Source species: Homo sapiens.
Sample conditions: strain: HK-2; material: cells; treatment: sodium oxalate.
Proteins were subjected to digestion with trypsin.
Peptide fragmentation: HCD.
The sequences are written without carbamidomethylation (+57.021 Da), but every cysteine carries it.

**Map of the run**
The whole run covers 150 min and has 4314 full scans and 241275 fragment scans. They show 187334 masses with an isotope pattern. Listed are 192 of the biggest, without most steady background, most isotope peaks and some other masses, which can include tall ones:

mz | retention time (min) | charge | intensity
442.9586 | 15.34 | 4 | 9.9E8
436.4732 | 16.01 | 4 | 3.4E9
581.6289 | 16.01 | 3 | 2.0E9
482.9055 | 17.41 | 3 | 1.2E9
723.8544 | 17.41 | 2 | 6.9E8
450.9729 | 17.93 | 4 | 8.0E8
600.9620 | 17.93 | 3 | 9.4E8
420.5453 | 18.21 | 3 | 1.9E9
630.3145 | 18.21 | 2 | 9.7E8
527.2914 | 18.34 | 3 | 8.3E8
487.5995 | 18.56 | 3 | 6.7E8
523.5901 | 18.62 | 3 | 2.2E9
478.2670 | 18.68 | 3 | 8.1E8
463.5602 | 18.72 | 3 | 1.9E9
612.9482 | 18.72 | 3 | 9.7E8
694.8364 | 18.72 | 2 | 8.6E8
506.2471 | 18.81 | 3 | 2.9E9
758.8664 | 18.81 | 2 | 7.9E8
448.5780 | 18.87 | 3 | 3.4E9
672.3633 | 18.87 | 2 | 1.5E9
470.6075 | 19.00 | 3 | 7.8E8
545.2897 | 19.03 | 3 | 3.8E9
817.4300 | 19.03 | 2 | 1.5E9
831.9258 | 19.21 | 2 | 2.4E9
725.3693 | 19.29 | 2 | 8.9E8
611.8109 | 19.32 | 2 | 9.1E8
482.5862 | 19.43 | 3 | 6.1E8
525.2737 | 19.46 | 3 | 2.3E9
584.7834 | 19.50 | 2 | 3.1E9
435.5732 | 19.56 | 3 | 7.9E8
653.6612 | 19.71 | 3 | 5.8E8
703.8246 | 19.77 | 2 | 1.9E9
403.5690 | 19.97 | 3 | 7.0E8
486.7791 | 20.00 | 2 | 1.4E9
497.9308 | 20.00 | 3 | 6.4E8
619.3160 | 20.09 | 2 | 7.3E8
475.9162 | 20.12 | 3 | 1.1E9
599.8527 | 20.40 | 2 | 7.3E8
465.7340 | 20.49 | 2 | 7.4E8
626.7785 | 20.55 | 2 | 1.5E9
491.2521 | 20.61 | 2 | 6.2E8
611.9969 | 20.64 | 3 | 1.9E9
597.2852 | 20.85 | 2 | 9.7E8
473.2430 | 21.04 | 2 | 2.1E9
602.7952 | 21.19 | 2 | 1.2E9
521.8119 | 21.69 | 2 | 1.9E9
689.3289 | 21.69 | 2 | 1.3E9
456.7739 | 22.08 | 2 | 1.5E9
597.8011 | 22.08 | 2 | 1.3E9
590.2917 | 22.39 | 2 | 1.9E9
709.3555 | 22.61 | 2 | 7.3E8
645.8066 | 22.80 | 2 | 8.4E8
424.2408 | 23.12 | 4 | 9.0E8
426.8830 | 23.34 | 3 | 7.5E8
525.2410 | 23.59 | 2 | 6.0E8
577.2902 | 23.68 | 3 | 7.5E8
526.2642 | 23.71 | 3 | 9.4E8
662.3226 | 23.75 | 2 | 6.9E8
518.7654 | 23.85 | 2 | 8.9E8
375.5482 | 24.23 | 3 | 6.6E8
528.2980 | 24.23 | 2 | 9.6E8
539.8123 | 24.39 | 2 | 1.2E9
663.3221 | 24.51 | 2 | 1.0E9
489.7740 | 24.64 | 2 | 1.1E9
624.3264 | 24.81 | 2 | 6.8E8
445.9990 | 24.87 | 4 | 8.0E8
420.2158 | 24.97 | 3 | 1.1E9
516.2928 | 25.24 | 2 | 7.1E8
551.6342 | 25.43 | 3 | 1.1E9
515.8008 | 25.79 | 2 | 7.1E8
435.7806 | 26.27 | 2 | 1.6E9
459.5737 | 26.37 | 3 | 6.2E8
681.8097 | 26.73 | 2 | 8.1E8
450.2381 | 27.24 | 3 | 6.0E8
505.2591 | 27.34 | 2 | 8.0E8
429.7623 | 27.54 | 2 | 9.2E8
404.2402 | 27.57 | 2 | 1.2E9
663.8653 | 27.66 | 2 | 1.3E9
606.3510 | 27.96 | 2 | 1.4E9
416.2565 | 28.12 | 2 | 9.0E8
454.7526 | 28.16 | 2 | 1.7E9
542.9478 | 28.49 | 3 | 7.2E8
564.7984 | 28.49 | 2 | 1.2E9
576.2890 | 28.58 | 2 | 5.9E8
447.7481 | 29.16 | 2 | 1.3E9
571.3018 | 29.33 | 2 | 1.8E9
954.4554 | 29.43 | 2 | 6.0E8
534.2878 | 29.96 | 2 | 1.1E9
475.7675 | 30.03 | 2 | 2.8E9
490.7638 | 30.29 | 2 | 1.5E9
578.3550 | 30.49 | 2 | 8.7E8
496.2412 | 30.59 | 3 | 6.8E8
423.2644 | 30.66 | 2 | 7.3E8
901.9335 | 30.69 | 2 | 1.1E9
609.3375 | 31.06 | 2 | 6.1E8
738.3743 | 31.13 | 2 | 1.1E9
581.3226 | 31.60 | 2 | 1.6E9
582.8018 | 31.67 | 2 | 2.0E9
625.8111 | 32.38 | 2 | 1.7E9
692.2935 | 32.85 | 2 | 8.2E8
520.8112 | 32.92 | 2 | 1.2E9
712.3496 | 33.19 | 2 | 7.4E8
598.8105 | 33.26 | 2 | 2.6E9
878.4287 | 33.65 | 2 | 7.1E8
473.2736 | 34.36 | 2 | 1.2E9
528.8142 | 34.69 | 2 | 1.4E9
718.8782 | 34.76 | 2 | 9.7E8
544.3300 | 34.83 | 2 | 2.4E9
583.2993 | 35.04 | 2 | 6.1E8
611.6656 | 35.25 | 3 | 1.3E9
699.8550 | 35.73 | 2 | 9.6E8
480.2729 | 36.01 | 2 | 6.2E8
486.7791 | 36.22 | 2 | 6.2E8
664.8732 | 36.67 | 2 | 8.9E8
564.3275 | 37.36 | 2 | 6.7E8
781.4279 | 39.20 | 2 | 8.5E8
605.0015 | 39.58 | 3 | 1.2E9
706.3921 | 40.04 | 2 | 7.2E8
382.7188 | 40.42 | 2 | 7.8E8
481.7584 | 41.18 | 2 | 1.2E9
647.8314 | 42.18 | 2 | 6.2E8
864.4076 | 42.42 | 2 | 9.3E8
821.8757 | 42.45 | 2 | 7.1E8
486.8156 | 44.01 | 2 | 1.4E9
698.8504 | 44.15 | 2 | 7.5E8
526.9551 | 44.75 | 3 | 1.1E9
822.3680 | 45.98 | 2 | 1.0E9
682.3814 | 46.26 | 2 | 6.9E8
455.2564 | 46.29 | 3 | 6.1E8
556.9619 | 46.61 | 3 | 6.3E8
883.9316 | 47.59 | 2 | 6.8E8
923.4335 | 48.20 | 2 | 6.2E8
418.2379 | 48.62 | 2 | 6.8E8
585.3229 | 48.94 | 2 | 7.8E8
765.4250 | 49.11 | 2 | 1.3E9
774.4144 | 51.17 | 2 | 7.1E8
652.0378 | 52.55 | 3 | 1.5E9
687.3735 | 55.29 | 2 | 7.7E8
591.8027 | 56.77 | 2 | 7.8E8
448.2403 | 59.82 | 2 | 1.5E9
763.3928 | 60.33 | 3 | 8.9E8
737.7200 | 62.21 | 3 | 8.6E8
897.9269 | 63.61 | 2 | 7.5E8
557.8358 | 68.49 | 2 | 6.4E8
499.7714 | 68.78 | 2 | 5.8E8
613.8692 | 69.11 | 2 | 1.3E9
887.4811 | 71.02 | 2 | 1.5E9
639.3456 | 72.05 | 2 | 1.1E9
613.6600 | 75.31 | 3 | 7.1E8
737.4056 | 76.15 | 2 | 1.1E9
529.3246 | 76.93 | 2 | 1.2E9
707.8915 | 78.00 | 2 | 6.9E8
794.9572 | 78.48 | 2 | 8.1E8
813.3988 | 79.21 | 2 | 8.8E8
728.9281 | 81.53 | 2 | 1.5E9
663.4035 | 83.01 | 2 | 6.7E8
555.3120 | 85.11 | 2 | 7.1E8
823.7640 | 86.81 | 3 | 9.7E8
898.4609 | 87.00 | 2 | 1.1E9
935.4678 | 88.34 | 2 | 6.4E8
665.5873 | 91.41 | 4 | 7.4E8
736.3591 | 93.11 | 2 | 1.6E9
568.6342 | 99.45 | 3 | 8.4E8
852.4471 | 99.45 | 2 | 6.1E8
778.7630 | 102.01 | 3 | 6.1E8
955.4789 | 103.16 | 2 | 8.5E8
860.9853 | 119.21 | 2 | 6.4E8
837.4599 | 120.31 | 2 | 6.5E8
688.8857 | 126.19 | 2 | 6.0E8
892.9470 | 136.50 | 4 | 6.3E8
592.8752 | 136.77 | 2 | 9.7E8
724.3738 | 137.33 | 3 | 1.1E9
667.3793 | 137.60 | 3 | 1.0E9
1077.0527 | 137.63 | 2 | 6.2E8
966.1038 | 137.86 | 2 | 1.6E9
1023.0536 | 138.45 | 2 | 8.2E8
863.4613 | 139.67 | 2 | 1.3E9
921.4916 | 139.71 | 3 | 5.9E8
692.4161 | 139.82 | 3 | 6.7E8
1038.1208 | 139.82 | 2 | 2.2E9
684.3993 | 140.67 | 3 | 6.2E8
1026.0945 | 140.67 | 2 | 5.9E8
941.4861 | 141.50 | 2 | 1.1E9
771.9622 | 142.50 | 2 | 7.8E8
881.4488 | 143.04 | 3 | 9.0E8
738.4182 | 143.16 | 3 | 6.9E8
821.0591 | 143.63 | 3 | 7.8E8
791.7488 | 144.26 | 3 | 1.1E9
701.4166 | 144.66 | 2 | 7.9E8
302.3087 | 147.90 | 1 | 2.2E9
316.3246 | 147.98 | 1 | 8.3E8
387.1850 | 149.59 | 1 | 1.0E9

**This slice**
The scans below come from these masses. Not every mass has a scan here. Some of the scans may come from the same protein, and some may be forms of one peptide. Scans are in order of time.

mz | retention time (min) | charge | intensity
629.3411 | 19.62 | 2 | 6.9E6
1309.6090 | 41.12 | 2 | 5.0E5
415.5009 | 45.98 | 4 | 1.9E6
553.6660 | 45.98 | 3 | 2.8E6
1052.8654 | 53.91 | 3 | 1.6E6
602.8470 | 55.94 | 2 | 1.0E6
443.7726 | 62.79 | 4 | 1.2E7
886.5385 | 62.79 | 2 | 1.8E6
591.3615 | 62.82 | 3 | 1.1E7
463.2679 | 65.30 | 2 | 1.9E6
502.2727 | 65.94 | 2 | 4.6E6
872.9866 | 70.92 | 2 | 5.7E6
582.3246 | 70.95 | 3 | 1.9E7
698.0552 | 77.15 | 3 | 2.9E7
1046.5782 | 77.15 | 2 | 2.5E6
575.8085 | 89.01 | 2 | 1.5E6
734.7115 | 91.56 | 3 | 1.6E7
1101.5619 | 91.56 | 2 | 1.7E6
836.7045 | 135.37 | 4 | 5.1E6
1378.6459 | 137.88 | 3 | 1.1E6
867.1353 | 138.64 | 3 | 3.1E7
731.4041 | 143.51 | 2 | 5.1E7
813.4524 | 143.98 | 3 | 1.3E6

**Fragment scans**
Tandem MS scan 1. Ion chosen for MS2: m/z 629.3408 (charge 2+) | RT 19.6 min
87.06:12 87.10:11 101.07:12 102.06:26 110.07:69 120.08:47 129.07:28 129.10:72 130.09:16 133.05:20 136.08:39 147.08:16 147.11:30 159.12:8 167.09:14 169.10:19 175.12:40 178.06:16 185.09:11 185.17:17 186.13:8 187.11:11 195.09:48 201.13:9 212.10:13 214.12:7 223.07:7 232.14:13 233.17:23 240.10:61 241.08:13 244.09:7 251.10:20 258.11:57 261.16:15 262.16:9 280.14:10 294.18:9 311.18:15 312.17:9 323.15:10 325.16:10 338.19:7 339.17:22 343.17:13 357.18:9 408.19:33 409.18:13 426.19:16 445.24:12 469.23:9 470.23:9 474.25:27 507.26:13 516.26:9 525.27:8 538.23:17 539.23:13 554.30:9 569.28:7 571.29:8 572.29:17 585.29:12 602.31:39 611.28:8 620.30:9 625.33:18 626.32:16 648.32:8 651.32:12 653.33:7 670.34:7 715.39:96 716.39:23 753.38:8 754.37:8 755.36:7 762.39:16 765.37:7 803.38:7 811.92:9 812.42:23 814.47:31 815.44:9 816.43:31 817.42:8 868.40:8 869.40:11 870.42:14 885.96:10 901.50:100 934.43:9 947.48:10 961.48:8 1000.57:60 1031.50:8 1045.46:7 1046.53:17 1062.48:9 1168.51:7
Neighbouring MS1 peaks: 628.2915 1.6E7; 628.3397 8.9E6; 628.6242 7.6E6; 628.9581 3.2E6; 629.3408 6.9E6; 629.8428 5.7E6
Proposed sequence: EQVSVLQNQGR
Probability: 99%
Protein: Delta-1-pyrroline-5-carboxylate synthase (ALDH18A1, P54886)
Labelled peaks:
y8: 901.50
y6: 715.39
b2-H2O: 240.10
y9: 1000.57
b2: 258.11
y1: 175.12
y5: 602.31
y7: 814.47
y4: 474.25
a1: 102.06
b3-H2O: 339.17
y2: 232.14
b2-NH3: 241.08
y5-NH3: 585.29
Q immonium: 101.07
N immonium: 87.06
b3: 357.18
b5-H2O: 525.27

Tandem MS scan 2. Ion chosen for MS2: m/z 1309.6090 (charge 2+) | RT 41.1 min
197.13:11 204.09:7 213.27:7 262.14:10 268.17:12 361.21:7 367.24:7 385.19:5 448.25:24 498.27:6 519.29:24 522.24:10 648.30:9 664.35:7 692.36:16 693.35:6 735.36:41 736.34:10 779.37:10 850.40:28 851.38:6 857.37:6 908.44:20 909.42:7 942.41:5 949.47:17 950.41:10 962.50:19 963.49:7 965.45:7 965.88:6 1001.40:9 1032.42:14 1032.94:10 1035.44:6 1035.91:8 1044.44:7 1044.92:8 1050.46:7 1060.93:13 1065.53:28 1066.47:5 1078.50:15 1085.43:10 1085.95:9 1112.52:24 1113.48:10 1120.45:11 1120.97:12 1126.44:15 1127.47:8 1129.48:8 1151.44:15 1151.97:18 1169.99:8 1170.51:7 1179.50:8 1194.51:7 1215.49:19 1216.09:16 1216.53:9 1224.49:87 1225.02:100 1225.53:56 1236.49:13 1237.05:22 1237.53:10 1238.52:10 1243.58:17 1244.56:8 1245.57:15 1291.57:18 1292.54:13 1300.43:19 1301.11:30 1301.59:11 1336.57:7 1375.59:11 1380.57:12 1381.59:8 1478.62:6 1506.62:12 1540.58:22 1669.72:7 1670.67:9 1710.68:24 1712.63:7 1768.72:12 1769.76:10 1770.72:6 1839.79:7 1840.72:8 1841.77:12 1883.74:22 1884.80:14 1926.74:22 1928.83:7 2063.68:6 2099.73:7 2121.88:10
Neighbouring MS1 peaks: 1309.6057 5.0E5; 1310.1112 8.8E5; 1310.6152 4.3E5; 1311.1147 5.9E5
Proposed sequence: GIPVMGHSEGICHMYVDSEASVDK
Probability: 99%
Protein: Delta-1-pyrroline-5-carboxylate synthase (ALDH18A1, P54886)
Labelled peaks:
y11-H2O: 1225.53
y7: 735.36
y8: 850.40
y4: 448.25
y10: 1112.52
b9: 908.44
b7: 692.36
b3: 268.17
y2: 262.14
b20^2+: 1085.95
b21^2+: 1129.48
y3: 361.21
b19^2+: 1050.46
b15: 1669.72
y16: 1839.79
b10: 965.45
b4: 367.24
b5: 498.27
b17^2+: 942.41
int PVMG: 385.19

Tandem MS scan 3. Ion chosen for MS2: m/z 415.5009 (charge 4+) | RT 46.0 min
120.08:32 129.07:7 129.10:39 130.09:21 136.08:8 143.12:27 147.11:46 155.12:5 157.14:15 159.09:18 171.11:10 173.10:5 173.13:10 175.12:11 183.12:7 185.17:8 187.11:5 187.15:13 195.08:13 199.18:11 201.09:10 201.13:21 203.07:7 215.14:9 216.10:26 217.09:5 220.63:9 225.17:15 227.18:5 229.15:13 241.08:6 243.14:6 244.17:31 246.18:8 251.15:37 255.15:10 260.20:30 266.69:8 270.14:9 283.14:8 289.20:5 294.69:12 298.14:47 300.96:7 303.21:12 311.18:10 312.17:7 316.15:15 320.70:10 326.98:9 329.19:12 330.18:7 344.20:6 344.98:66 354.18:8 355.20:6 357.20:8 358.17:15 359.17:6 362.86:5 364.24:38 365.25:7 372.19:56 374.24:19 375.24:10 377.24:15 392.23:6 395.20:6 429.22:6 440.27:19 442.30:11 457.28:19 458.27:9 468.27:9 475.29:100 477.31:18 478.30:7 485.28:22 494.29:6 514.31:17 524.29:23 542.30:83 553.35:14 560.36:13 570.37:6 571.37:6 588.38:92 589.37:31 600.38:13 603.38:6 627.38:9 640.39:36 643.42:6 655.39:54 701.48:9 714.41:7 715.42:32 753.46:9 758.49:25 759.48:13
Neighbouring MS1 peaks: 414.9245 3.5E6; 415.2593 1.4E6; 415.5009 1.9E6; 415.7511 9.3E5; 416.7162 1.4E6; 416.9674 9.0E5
Proposed sequence: LHLLTQEALSIHGVK
Probability: 99%
Protein: Delta-1-pyrroline-5-carboxylate synthase (ALDH18A1, P54886)
Labelled peaks:
y1: 147.11
y1-H2O: 129.10
b3: 364.24
b2: 251.15
y6: 640.39
y1-NH3: 130.09
y4: 440.27
b4: 477.31
y7^2+: 377.24
y5: 553.35
b5-H2O: 560.36
y3: 303.21
y6^2+: 320.70
y4^2+: 220.63
y9-H2O^2+: 468.27
y7: 753.46
y2: 246.18

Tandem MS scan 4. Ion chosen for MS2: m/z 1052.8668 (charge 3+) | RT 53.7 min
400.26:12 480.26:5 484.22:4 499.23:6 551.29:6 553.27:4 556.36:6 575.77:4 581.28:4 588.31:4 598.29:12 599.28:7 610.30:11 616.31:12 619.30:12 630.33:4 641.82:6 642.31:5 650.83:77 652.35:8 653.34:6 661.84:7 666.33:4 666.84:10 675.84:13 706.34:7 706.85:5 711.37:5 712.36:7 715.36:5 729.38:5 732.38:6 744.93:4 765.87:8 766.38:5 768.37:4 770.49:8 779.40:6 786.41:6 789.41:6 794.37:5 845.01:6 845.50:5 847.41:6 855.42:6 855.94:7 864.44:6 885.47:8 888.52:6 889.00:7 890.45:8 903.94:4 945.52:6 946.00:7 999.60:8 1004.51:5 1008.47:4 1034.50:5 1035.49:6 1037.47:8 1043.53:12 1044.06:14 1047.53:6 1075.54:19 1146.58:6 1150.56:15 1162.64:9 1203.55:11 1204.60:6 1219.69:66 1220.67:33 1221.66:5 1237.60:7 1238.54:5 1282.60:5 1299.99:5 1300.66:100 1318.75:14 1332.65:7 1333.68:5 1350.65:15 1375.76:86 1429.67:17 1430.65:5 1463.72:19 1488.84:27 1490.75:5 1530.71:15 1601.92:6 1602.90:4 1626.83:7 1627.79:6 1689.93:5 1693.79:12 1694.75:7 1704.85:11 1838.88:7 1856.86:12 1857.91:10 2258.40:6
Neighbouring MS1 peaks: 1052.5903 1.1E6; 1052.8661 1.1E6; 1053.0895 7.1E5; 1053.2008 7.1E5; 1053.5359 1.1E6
Proposed sequence: LSGVQDGHQDISLLYTEPGAGQTHTAASFR
Probability: 99%
Protein: Collagen alpha-1(XVIII) chain (COL18A1, P39060)
Labelled peaks:
y13: 1300.66
y13^2+: 650.83
b14: 1463.72
y10: 1075.54
y14: 1429.67
y15: 1530.71
b13: 1350.65
b11: 1150.56
b13^2+: 675.84
b12^2+: 619.30
y16: 1693.79
b12-H2O^2+: 610.30
b13-H2O^2+: 666.84
y8: 890.45
b10: 1037.47
y15^2+: 765.87
y6: 652.35
y14-H2O^2+: 706.34
b12: 1237.60
b15: 1626.83
b16-NH3^2+: 855.94
b13-H2O: 1332.65
b17-H2O: 1838.88
y7: 789.41
y5: 551.29
y16^2+: 847.41
b16^2+: 864.44
y11: 1146.58
y13-H2O^2+: 641.82
b14^2+: 732.38
b16-H2O^2+: 855.42
y13-NH3^2+: 642.31
y4: 480.26
b8: 794.37
y14^2+: 715.36
y17^2+: 903.94
b11^2+: 575.77

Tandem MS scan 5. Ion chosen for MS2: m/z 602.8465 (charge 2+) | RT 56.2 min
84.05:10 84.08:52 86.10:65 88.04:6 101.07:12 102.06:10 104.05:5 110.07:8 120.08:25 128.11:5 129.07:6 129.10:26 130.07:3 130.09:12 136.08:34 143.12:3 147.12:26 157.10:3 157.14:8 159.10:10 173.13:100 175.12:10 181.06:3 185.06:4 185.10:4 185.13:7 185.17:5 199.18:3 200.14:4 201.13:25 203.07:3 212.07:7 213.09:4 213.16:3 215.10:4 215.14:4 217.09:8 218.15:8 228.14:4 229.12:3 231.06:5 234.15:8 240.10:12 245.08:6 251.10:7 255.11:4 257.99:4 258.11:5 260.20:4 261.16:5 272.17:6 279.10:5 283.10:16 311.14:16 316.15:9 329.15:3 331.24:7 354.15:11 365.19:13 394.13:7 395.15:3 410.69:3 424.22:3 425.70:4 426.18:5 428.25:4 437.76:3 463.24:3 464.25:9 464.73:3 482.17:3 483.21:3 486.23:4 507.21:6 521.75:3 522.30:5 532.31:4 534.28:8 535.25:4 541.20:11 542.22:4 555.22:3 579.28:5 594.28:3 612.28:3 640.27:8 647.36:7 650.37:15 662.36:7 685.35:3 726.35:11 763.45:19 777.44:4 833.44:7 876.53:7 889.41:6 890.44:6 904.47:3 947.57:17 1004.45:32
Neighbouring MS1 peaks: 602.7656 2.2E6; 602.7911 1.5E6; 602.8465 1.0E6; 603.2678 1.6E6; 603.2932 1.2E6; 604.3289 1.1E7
Proposed sequence: EQALIQYALR
Probability: 85%
Protein: Serine--tRNA ligase, cytoplasmic (SARS1, P49591)
Labelled peaks:
L/I immonium: 86.10
Y immonium: 136.08
y6: 763.45
y8: 947.57
b3-H2O: 311.14
y5: 650.37
b2-H2O: 240.10
Q immonium: 101.07
E-H2O immonium: 84.05
a1: 102.06
y1: 175.12
y7: 876.53
b2: 258.11
y4: 522.30
b3: 329.15
b4-H2O: 424.22

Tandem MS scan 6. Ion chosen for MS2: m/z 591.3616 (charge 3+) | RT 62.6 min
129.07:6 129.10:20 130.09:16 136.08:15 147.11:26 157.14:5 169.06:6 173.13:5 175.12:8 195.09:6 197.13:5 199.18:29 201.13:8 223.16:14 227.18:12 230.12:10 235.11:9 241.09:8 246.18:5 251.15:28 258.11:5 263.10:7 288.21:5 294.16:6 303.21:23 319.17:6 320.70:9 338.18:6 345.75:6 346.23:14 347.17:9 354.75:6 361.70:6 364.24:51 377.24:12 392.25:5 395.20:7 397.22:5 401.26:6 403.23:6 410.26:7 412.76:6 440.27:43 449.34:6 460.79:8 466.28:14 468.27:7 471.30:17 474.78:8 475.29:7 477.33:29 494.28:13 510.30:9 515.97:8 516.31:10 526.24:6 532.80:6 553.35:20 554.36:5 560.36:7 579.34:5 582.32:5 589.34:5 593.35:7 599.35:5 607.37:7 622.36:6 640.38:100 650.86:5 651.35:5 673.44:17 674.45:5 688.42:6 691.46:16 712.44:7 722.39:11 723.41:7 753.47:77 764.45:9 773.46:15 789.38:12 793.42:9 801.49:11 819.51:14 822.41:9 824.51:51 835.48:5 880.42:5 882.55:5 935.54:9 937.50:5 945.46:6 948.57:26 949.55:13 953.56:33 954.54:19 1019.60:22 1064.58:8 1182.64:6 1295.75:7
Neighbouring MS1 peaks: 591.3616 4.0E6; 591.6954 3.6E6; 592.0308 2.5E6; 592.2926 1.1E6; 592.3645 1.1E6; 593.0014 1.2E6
Against scan 3, this peptide measures about 113.09 Da heavier. The peaks in common include that scan's y2, y3, y4, y5, y6, y6^2+, y7 and y7^2+. Moved by the same mass: that scan's b2 to 364.24 (b3 here), b3 to 477.33 (b4 here).
Proposed sequence: ILHLLTQEALSIHGVK
Probability: 99%
Protein: Delta-1-pyrroline-5-carboxylate synthase (ALDH18A1, P54886)
Labelled peaks:
y6: 640.38
y7: 753.47
b3: 364.24
y8: 824.51
y4: 440.27
y9: 953.56
a2: 199.18
b4: 477.33
int LH: 251.15
y1: 147.11
b8: 948.57
y3: 303.21
b9: 1019.60
y5: 553.35
y1-H2O: 129.10
b6-H2O: 673.44
y1-NH3: 130.09
b6: 691.46
y14^2+: 773.46
b6^2+: 346.23
b8-NH3^2+: 466.28
b7: 819.51
int LH-CO: 223.16
b2: 227.18
y7^2+: 377.24
b7-H2O: 801.49
int TQ: 230.12
y14^3+ 13C: 516.31
b9^2+: 510.30
y9-H2O: 935.54
y6^2+: 320.70
y14-H2O^2+: 764.45
y14^3+: 515.97
y10-NH3: 1064.58
b8^2+: 474.78
int LS: 201.13
b7^2+: 410.26
y9-H2O^2+: 468.27
y12: 1295.75
y8^2+: 412.76
y6-H2O: 622.36
y10-NH3^2+: 532.80
b7-H2O^2+: 401.26
y11: 1182.64
y2: 246.18
int QE: 258.11
int LS-CO: 173.13

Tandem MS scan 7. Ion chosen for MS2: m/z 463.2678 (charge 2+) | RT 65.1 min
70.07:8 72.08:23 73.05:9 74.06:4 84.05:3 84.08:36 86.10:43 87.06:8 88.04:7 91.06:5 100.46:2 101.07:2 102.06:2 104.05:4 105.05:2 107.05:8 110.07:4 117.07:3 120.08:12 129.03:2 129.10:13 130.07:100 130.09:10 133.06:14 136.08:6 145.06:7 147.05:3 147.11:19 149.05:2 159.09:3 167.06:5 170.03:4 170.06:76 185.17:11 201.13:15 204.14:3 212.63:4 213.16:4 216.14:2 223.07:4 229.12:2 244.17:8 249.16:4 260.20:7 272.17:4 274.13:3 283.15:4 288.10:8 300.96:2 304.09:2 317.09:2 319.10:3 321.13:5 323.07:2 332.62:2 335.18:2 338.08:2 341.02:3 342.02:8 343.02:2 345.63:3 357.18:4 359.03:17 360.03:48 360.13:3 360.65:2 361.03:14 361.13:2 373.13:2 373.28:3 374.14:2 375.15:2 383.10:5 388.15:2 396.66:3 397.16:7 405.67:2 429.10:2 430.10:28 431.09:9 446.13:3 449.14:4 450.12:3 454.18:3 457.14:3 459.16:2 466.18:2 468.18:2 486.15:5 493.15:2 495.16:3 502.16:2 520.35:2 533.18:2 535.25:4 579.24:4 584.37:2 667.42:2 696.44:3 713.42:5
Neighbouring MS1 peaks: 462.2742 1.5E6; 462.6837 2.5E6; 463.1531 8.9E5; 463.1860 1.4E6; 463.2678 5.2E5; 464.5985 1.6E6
Proposed sequence: SGNFFLLK
Probability: 80%
Protein: Glutamyl-tRNA(Gln) amidotransferase subunit A, mitochondrial (QRSL1, Q9H0R6), if the peptide is right
Labelled peaks:
L/I immonium: 86.10
K-NH3 immonium: 84.08
y1: 147.11
y1-H2O: 129.10
F immonium: 120.08
y1-NH3: 130.09
N immonium: 87.06
y2: 260.20
b2: 145.06
a2: 117.07
y3: 373.28
y5: 667.42
b4-H2O: 388.15
y4: 520.35

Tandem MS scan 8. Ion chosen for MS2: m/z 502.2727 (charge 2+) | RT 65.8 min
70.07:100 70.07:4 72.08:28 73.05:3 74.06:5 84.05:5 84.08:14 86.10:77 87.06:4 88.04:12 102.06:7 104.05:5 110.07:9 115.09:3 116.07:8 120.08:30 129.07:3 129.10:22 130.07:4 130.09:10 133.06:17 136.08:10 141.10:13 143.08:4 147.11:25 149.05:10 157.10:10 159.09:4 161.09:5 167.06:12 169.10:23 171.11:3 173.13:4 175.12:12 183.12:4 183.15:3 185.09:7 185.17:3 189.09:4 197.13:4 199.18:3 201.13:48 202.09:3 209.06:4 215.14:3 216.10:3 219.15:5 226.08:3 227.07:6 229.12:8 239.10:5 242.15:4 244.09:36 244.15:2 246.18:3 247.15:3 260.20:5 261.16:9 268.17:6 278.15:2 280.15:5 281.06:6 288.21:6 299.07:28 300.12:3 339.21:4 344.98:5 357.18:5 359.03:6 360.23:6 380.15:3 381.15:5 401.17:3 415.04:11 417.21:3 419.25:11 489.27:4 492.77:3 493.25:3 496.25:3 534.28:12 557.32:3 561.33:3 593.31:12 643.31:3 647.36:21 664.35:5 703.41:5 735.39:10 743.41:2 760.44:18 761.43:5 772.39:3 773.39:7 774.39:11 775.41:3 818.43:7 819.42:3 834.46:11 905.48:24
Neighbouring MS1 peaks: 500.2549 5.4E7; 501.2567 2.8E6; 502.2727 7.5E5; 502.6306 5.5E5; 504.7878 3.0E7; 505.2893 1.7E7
Proposed sequence: DQIIDMLR
Probability: 99%
Protein: Delta-1-pyrroline-5-carboxylate synthase (ALDH18A1, P54886)
Labelled peaks:
L/I immonium: 86.10
b2: 244.09
y5: 647.36
y6: 760.44
a1: 88.04
y4: 534.28
y1: 175.12
y3: 419.25
y2: 288.21
b2-NH3: 227.07
Q-NH3 immonium: 84.05
b3: 357.18
M immonium: 104.05
b2-H2O: 226.08
a2: 216.10

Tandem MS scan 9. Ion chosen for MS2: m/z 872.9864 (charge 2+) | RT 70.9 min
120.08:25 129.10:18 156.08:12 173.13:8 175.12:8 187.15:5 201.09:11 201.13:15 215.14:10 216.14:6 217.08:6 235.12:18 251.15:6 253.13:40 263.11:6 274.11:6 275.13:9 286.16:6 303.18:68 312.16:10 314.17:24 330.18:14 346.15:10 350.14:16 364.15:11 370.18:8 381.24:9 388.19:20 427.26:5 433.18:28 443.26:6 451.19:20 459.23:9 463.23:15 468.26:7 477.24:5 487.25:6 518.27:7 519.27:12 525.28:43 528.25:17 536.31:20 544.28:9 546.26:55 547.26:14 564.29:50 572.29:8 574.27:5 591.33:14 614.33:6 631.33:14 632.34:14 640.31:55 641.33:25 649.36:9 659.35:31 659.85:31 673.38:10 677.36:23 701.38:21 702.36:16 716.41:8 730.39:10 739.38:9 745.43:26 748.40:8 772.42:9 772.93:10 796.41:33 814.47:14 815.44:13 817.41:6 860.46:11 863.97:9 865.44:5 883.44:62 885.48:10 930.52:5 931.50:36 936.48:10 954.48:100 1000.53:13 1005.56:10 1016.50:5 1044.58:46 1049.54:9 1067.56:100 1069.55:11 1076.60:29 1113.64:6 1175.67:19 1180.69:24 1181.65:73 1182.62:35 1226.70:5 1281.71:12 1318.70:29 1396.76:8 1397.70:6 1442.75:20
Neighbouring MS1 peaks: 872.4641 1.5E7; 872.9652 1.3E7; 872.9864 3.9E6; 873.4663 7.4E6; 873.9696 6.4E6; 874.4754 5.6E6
Proposed sequence: AEIIHHLADLLTDQR
Probability: 99%
Protein: Delta-1-pyrroline-5-carboxylate synthase (ALDH18A1, P54886)
Labelled peaks:
y10: 1181.65
y2: 303.18
y9: 1044.58
y8: 931.50
y11^2+: 659.85
y11: 1318.70
y6: 745.43
b3: 314.17
b6: 701.38
y5: 632.34
y10^2+: 591.33
b7: 814.47
b9: 1000.53
b2: 201.09
y7: 860.46
y13^2+: 772.93
a6: 673.38
precursor-H2O^2+: 863.97
y1: 175.12
b4: 427.26
b11: 1226.70

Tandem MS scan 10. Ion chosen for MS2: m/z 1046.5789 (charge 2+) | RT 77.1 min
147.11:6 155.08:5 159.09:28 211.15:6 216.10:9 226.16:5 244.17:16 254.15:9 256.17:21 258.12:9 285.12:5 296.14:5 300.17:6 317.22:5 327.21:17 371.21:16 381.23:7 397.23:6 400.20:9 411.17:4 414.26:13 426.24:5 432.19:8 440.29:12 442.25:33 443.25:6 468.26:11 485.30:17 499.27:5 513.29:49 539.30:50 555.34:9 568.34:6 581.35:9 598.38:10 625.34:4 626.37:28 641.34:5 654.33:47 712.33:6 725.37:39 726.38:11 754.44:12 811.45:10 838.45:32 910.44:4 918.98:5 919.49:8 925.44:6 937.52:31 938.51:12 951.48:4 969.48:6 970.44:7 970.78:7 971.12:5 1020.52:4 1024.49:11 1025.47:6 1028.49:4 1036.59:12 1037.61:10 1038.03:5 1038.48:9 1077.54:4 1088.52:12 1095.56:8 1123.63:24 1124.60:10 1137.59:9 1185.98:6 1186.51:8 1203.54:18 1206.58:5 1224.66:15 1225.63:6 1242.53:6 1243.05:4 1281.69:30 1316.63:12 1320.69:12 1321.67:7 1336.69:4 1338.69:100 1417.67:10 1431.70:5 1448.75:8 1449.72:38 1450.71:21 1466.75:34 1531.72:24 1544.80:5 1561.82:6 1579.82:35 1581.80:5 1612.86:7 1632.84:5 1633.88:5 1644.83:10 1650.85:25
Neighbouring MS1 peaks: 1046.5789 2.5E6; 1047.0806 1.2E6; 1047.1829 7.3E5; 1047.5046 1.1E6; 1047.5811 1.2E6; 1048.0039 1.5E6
Proposed sequence: AALWALQGGTSVVIAN(+0.98)GTHPK
Probability: 99%
Protein: Delta-1-pyrroline-5-carboxylate synthase (ALDH18A1, P54886)
Labelled peaks:
y14: 1338.69
y5: 539.30
b5: 513.29
y6: 654.33
y7: 725.37
y15-NH3: 1449.72
y16: 1579.82
y15: 1466.75
b4: 442.25
y8: 838.45
y9: 937.52
y13: 1281.69
W immonium: 159.09
b6: 626.37
y17: 1650.85
y11: 1123.63
b3: 256.17
int ALW: 371.21
y2: 244.17
y12: 1224.66
a4: 414.26
y14-H2O: 1320.69
b7: 754.44
y10: 1036.59
a6: 598.38
b8: 811.45
int GGT: 216.10
int WA: 258.12
b12-H2O: 1137.59
y15-H2O: 1448.75
y9-H2O: 919.49
y14-NH3: 1321.67
y3: 381.23
int LW: 300.17
y16-H2O: 1561.82
y1: 147.11
y18^2+: 918.98
int WALQ: 499.27
y17-H2O: 1632.84
y2-H2O: 226.16
y13^2+: 641.34
y17-NH3: 1633.88
int GTH: 296.14
int N(+0.98)GTH: 411.17

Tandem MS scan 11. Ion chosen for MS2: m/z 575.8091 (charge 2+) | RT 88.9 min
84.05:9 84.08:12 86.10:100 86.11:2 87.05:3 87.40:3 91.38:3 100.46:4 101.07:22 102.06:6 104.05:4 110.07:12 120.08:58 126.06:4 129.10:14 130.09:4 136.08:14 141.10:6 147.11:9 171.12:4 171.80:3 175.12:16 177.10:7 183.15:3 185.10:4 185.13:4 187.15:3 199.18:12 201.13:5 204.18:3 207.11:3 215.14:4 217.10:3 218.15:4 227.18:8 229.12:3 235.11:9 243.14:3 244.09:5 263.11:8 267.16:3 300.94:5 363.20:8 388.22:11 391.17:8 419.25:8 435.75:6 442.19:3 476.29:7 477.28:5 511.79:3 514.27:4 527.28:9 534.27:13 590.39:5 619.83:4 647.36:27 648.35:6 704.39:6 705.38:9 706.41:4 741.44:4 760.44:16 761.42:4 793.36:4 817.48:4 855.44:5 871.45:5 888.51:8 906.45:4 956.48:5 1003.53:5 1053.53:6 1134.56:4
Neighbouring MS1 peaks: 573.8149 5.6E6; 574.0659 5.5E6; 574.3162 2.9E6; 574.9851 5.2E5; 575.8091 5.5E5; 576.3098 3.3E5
Against scan 8, this peptide measures about 147.07 Da heavier. The peaks in common include scan 8's y1, y3, y4, y5 and y6. Shifted by that mass: that scan's b2 to 391.17 (b3 here).
Proposed sequence: FDQIIDMLR
Probability: 99%
Protein: Delta-1-pyrroline-5-carboxylate synthase (ALDH18A1, P54886)
Labelled peaks:
L/I immonium: 86.10
F immonium: 120.08
y5: 647.36
Q immonium: 101.07
y1: 175.12
y6: 760.44
y4: 534.27
int II-CO: 199.18
a2: 235.11
Q-NH3 immonium: 84.05
b3: 391.17
b2: 263.11
y7: 888.51
int II: 227.18
y3: 419.25
y7-H2O^2+: 435.75
int DQ: 244.09
int ID-CO: 201.13
y8: 1003.53
M immonium: 104.05
int ID: 229.12

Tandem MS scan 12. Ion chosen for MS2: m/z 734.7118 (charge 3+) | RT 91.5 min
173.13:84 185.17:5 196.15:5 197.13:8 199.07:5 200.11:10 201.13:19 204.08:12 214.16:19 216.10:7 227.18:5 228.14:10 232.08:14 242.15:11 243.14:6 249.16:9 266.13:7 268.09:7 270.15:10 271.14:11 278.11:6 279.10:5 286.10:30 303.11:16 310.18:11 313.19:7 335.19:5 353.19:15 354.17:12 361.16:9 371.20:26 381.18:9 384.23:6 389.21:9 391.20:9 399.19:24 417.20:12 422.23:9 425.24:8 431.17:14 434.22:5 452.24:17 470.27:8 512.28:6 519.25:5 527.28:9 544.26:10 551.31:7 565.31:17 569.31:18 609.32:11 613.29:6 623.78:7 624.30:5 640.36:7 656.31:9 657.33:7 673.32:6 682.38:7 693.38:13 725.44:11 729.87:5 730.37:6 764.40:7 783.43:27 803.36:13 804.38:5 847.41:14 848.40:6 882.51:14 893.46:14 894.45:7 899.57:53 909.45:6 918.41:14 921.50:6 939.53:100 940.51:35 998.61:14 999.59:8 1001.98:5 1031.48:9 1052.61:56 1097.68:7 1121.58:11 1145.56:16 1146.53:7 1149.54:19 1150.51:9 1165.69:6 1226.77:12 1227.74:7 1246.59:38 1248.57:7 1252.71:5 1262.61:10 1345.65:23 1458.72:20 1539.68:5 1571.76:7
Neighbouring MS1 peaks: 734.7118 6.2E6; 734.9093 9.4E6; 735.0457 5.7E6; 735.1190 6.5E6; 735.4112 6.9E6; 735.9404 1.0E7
Proposed sequence: SICAAQILVTNLDFHDEQK
Probability: 99%
Protein: Delta-1-pyrroline-5-carboxylate synthase (ALDH18A1, P54886)
Labelled peaks:
a2: 173.13
y10: 1246.59
y11: 1345.65
y12: 1458.72
b2: 201.13
y7: 918.41
y6: 803.36
y5: 656.31
b3: 361.16
y8: 1031.48
y10^2+: 623.78
y11^2+: 673.32
y12^2+ 13C: 730.37
y12^2+: 729.87

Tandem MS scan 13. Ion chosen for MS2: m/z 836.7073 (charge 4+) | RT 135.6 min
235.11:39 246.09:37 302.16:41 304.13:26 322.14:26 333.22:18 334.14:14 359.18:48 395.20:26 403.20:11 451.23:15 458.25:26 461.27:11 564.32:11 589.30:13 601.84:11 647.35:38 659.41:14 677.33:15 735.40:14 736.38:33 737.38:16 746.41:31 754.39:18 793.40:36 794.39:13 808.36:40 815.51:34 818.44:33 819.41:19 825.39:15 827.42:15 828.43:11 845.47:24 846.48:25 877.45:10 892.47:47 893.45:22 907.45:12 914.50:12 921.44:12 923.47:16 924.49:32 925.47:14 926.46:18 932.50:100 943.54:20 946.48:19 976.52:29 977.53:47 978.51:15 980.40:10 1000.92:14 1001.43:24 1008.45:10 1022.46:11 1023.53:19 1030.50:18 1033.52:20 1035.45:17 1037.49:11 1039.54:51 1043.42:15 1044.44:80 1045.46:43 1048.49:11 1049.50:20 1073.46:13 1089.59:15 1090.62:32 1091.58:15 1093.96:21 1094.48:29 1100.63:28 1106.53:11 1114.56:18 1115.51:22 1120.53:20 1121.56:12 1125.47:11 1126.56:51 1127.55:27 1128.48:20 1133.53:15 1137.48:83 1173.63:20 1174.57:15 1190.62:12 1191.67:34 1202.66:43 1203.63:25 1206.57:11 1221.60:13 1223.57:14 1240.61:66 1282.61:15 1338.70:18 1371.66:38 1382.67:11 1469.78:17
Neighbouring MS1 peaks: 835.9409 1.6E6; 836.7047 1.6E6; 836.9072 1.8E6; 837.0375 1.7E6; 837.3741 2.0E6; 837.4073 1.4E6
Proposed sequence: MNIVPIVNTNDAVVPPAEPNSDLQGVNVISVK
Probability: 90%
Protein: Delta-1-pyrroline-5-carboxylate synthase (ALDH18A1, P54886)
Labelled peaks:
y18^2+: 932.50
b3: 359.18
b2: 246.09
y8: 815.51
b4: 458.25
y9: 943.54
y26^2+: 1338.70
y3: 333.22
y14: 1469.78
y14^2+: 735.40
y6: 659.41

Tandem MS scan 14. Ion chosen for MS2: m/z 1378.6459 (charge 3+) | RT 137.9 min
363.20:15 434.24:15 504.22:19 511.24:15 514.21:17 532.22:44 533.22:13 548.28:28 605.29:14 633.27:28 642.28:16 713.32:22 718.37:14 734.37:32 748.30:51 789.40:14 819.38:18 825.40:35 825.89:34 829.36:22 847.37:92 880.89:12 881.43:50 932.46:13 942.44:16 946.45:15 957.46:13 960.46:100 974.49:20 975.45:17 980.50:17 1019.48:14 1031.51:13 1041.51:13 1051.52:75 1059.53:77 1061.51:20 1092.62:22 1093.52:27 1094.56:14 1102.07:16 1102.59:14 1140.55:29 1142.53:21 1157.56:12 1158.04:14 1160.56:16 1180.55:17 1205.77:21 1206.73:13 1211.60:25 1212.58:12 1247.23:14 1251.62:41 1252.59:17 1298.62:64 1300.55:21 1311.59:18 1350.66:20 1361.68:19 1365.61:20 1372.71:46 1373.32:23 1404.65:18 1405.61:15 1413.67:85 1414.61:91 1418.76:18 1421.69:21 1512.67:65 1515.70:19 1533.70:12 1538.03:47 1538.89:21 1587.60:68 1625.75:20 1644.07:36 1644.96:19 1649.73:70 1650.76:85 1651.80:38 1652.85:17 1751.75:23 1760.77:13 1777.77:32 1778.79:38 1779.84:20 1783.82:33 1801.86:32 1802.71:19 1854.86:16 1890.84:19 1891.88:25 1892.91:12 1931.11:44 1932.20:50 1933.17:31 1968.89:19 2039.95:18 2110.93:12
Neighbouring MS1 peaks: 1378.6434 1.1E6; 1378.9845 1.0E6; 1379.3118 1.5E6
Proposed sequence: unknown

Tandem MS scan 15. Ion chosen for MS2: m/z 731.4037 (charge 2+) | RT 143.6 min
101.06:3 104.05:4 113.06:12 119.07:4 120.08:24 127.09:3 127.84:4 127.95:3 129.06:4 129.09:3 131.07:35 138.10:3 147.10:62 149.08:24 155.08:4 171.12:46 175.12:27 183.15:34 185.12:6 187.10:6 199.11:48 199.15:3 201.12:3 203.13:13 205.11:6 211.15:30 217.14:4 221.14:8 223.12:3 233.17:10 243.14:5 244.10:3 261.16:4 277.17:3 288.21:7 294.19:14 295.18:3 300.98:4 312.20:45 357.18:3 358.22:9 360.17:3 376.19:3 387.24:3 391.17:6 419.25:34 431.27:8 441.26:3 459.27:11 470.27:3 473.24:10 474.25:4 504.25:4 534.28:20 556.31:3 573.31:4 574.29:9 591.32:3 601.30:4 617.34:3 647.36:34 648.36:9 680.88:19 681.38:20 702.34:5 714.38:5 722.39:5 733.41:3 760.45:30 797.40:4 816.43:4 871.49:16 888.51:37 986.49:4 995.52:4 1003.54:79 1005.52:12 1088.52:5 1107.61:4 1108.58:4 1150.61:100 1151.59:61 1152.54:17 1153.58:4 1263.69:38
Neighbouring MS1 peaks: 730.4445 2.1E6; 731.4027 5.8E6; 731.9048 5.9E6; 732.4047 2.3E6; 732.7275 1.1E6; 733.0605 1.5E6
Relative to scan 11, the neutral mass is about 311.19 Da heavier. The peaks in common include that scan's y1, y3, y4, y5, y6, y7 and y8. Shifted by that mass: that scan's b2 to 574.29 (b5 here).
Proposed sequence: TPLFDQIIDMLR
Probability: 99%
Protein: Delta-1-pyrroline-5-carboxylate synthase (ALDH18A1, P54886)
Labelled peaks:
y9: 1150.61
y8: 1003.54
b2: 199.11
a2: 171.12
b3: 312.20
y10: 1263.69
y7: 888.51
y5: 647.36
int PL-CO: 183.15
y3: 419.25
y6: 760.45
int PL: 211.15
y1: 175.12
F immonium: 120.08
y4: 534.28
y11^2+ 13C: 681.38
y11^2+: 680.88
b3-H2O: 294.19
b4: 459.27
int PLF: 358.22
b5: 574.29
a4: 431.27
y2: 288.21
int FDQ: 391.17
M immonium: 104.05
int LFDQ: 504.25
int DQ: 244.10
int DQI: 357.18
int LFD: 376.19
b4-H2O: 441.26

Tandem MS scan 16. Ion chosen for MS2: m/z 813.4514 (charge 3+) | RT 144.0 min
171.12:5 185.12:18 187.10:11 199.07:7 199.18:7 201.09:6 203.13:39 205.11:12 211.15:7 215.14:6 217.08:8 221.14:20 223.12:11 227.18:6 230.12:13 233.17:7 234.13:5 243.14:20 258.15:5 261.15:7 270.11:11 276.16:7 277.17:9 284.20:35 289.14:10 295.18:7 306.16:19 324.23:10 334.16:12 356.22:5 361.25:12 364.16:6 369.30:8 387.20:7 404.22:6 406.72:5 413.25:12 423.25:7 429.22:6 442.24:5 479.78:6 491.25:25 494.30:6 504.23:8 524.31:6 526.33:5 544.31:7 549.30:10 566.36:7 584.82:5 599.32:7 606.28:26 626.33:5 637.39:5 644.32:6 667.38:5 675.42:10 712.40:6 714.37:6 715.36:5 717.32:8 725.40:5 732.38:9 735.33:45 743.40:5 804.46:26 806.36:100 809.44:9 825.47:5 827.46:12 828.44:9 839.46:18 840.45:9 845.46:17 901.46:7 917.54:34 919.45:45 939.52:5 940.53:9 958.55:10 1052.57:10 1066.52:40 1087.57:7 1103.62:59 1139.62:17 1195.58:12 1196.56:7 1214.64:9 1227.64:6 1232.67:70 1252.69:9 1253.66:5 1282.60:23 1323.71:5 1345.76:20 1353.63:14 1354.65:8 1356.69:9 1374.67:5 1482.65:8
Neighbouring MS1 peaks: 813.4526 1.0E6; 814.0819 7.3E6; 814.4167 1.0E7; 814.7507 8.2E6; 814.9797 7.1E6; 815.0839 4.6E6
Proposed sequence: TQAETIVSALTALSNVSLDTIYK
Probability: 90%
Protein: Coiled-coil domain-containing protein 90B, mitochondrial (CCDC90B, Q9GZT6)
Labelled peaks:
y7: 839.46
y10: 1139.62
b2: 230.12
y9: 1052.57
y11: 1252.69
b9: 901.46
b6: 644.32
y4: 524.31
b7-H2O: 725.40
b7: 743.40
y12: 1323.71
Another precursor seems to contribute: WFSTPLLLEASEFLAEDSQEK, 3+, precursor 814.08. Ions: y2 276.16, b2 334.16, y3 404.22, y4 491.25, y5 606.28, b6 732.38, b7 845.46, y8 919.45, b8 958.55, y12 1353.63

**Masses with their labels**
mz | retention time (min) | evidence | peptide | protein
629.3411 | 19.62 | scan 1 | EQVSVLQNQGR | ALDH18A1
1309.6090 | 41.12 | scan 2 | GIPVMGHSEGICHMYVDSEASVDK | ALDH18A1
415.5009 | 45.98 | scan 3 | LHLLTQEALSIHGVK | ALDH18A1
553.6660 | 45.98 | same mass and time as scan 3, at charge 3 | LHLLTQEALSIHGVK | ALDH18A1
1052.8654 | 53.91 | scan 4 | LSGVQDGHQDISLLYTEPGAGQTHTAASFR | COL18A1
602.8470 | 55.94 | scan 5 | EQALIQYALR | SARS1
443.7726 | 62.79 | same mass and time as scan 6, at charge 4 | ILHLLTQEALSIHGVK | ALDH18A1
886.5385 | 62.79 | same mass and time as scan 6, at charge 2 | ILHLLTQEALSIHGVK | ALDH18A1
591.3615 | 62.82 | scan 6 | ILHLLTQEALSIHGVK | ALDH18A1
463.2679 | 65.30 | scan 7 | SGNFFLLK (uncertain) | QRSL1, if the peptide is right
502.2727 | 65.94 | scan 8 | DQIIDMLR | ALDH18A1
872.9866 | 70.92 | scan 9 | AEIIHHLADLLTDQR | ALDH18A1
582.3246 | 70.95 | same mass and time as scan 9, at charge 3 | AEIIHHLADLLTDQR | ALDH18A1
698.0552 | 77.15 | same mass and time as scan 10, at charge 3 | AALWALQGGTSVVIAN(+0.98)GTHPK | ALDH18A1
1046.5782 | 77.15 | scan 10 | AALWALQGGTSVVIAN(+0.98)GTHPK | ALDH18A1
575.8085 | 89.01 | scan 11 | FDQIIDMLR | ALDH18A1
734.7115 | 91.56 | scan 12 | SICAAQILVTNLDFHDEQK | ALDH18A1
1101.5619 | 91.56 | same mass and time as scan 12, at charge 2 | SICAAQILVTNLDFHDEQK | ALDH18A1
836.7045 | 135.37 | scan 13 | MNIVPIVNTNDAVVPPAEPNSDLQGVNVISVK | ALDH18A1
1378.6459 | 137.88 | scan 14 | unknown | -
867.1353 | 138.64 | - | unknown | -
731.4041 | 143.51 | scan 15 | TPLFDQIIDMLR | ALDH18A1
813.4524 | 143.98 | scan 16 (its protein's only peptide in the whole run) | TQAETIVSALTALSNVSLDTIYK | CCDC90B (rests on one peptide)

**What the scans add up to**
- Scans 1, 2, 3, 6, 8, 9, 10, 11, 12, 13 and 15: 11 peptides of Delta-1-pyrroline-5-carboxylate synthase (ALDH18A1, P54886). These scans cover residues 100-110, 181-199, 213-244, 314-334, 386-400, 515-530, 573-596 and 627-638 of its 795 residues.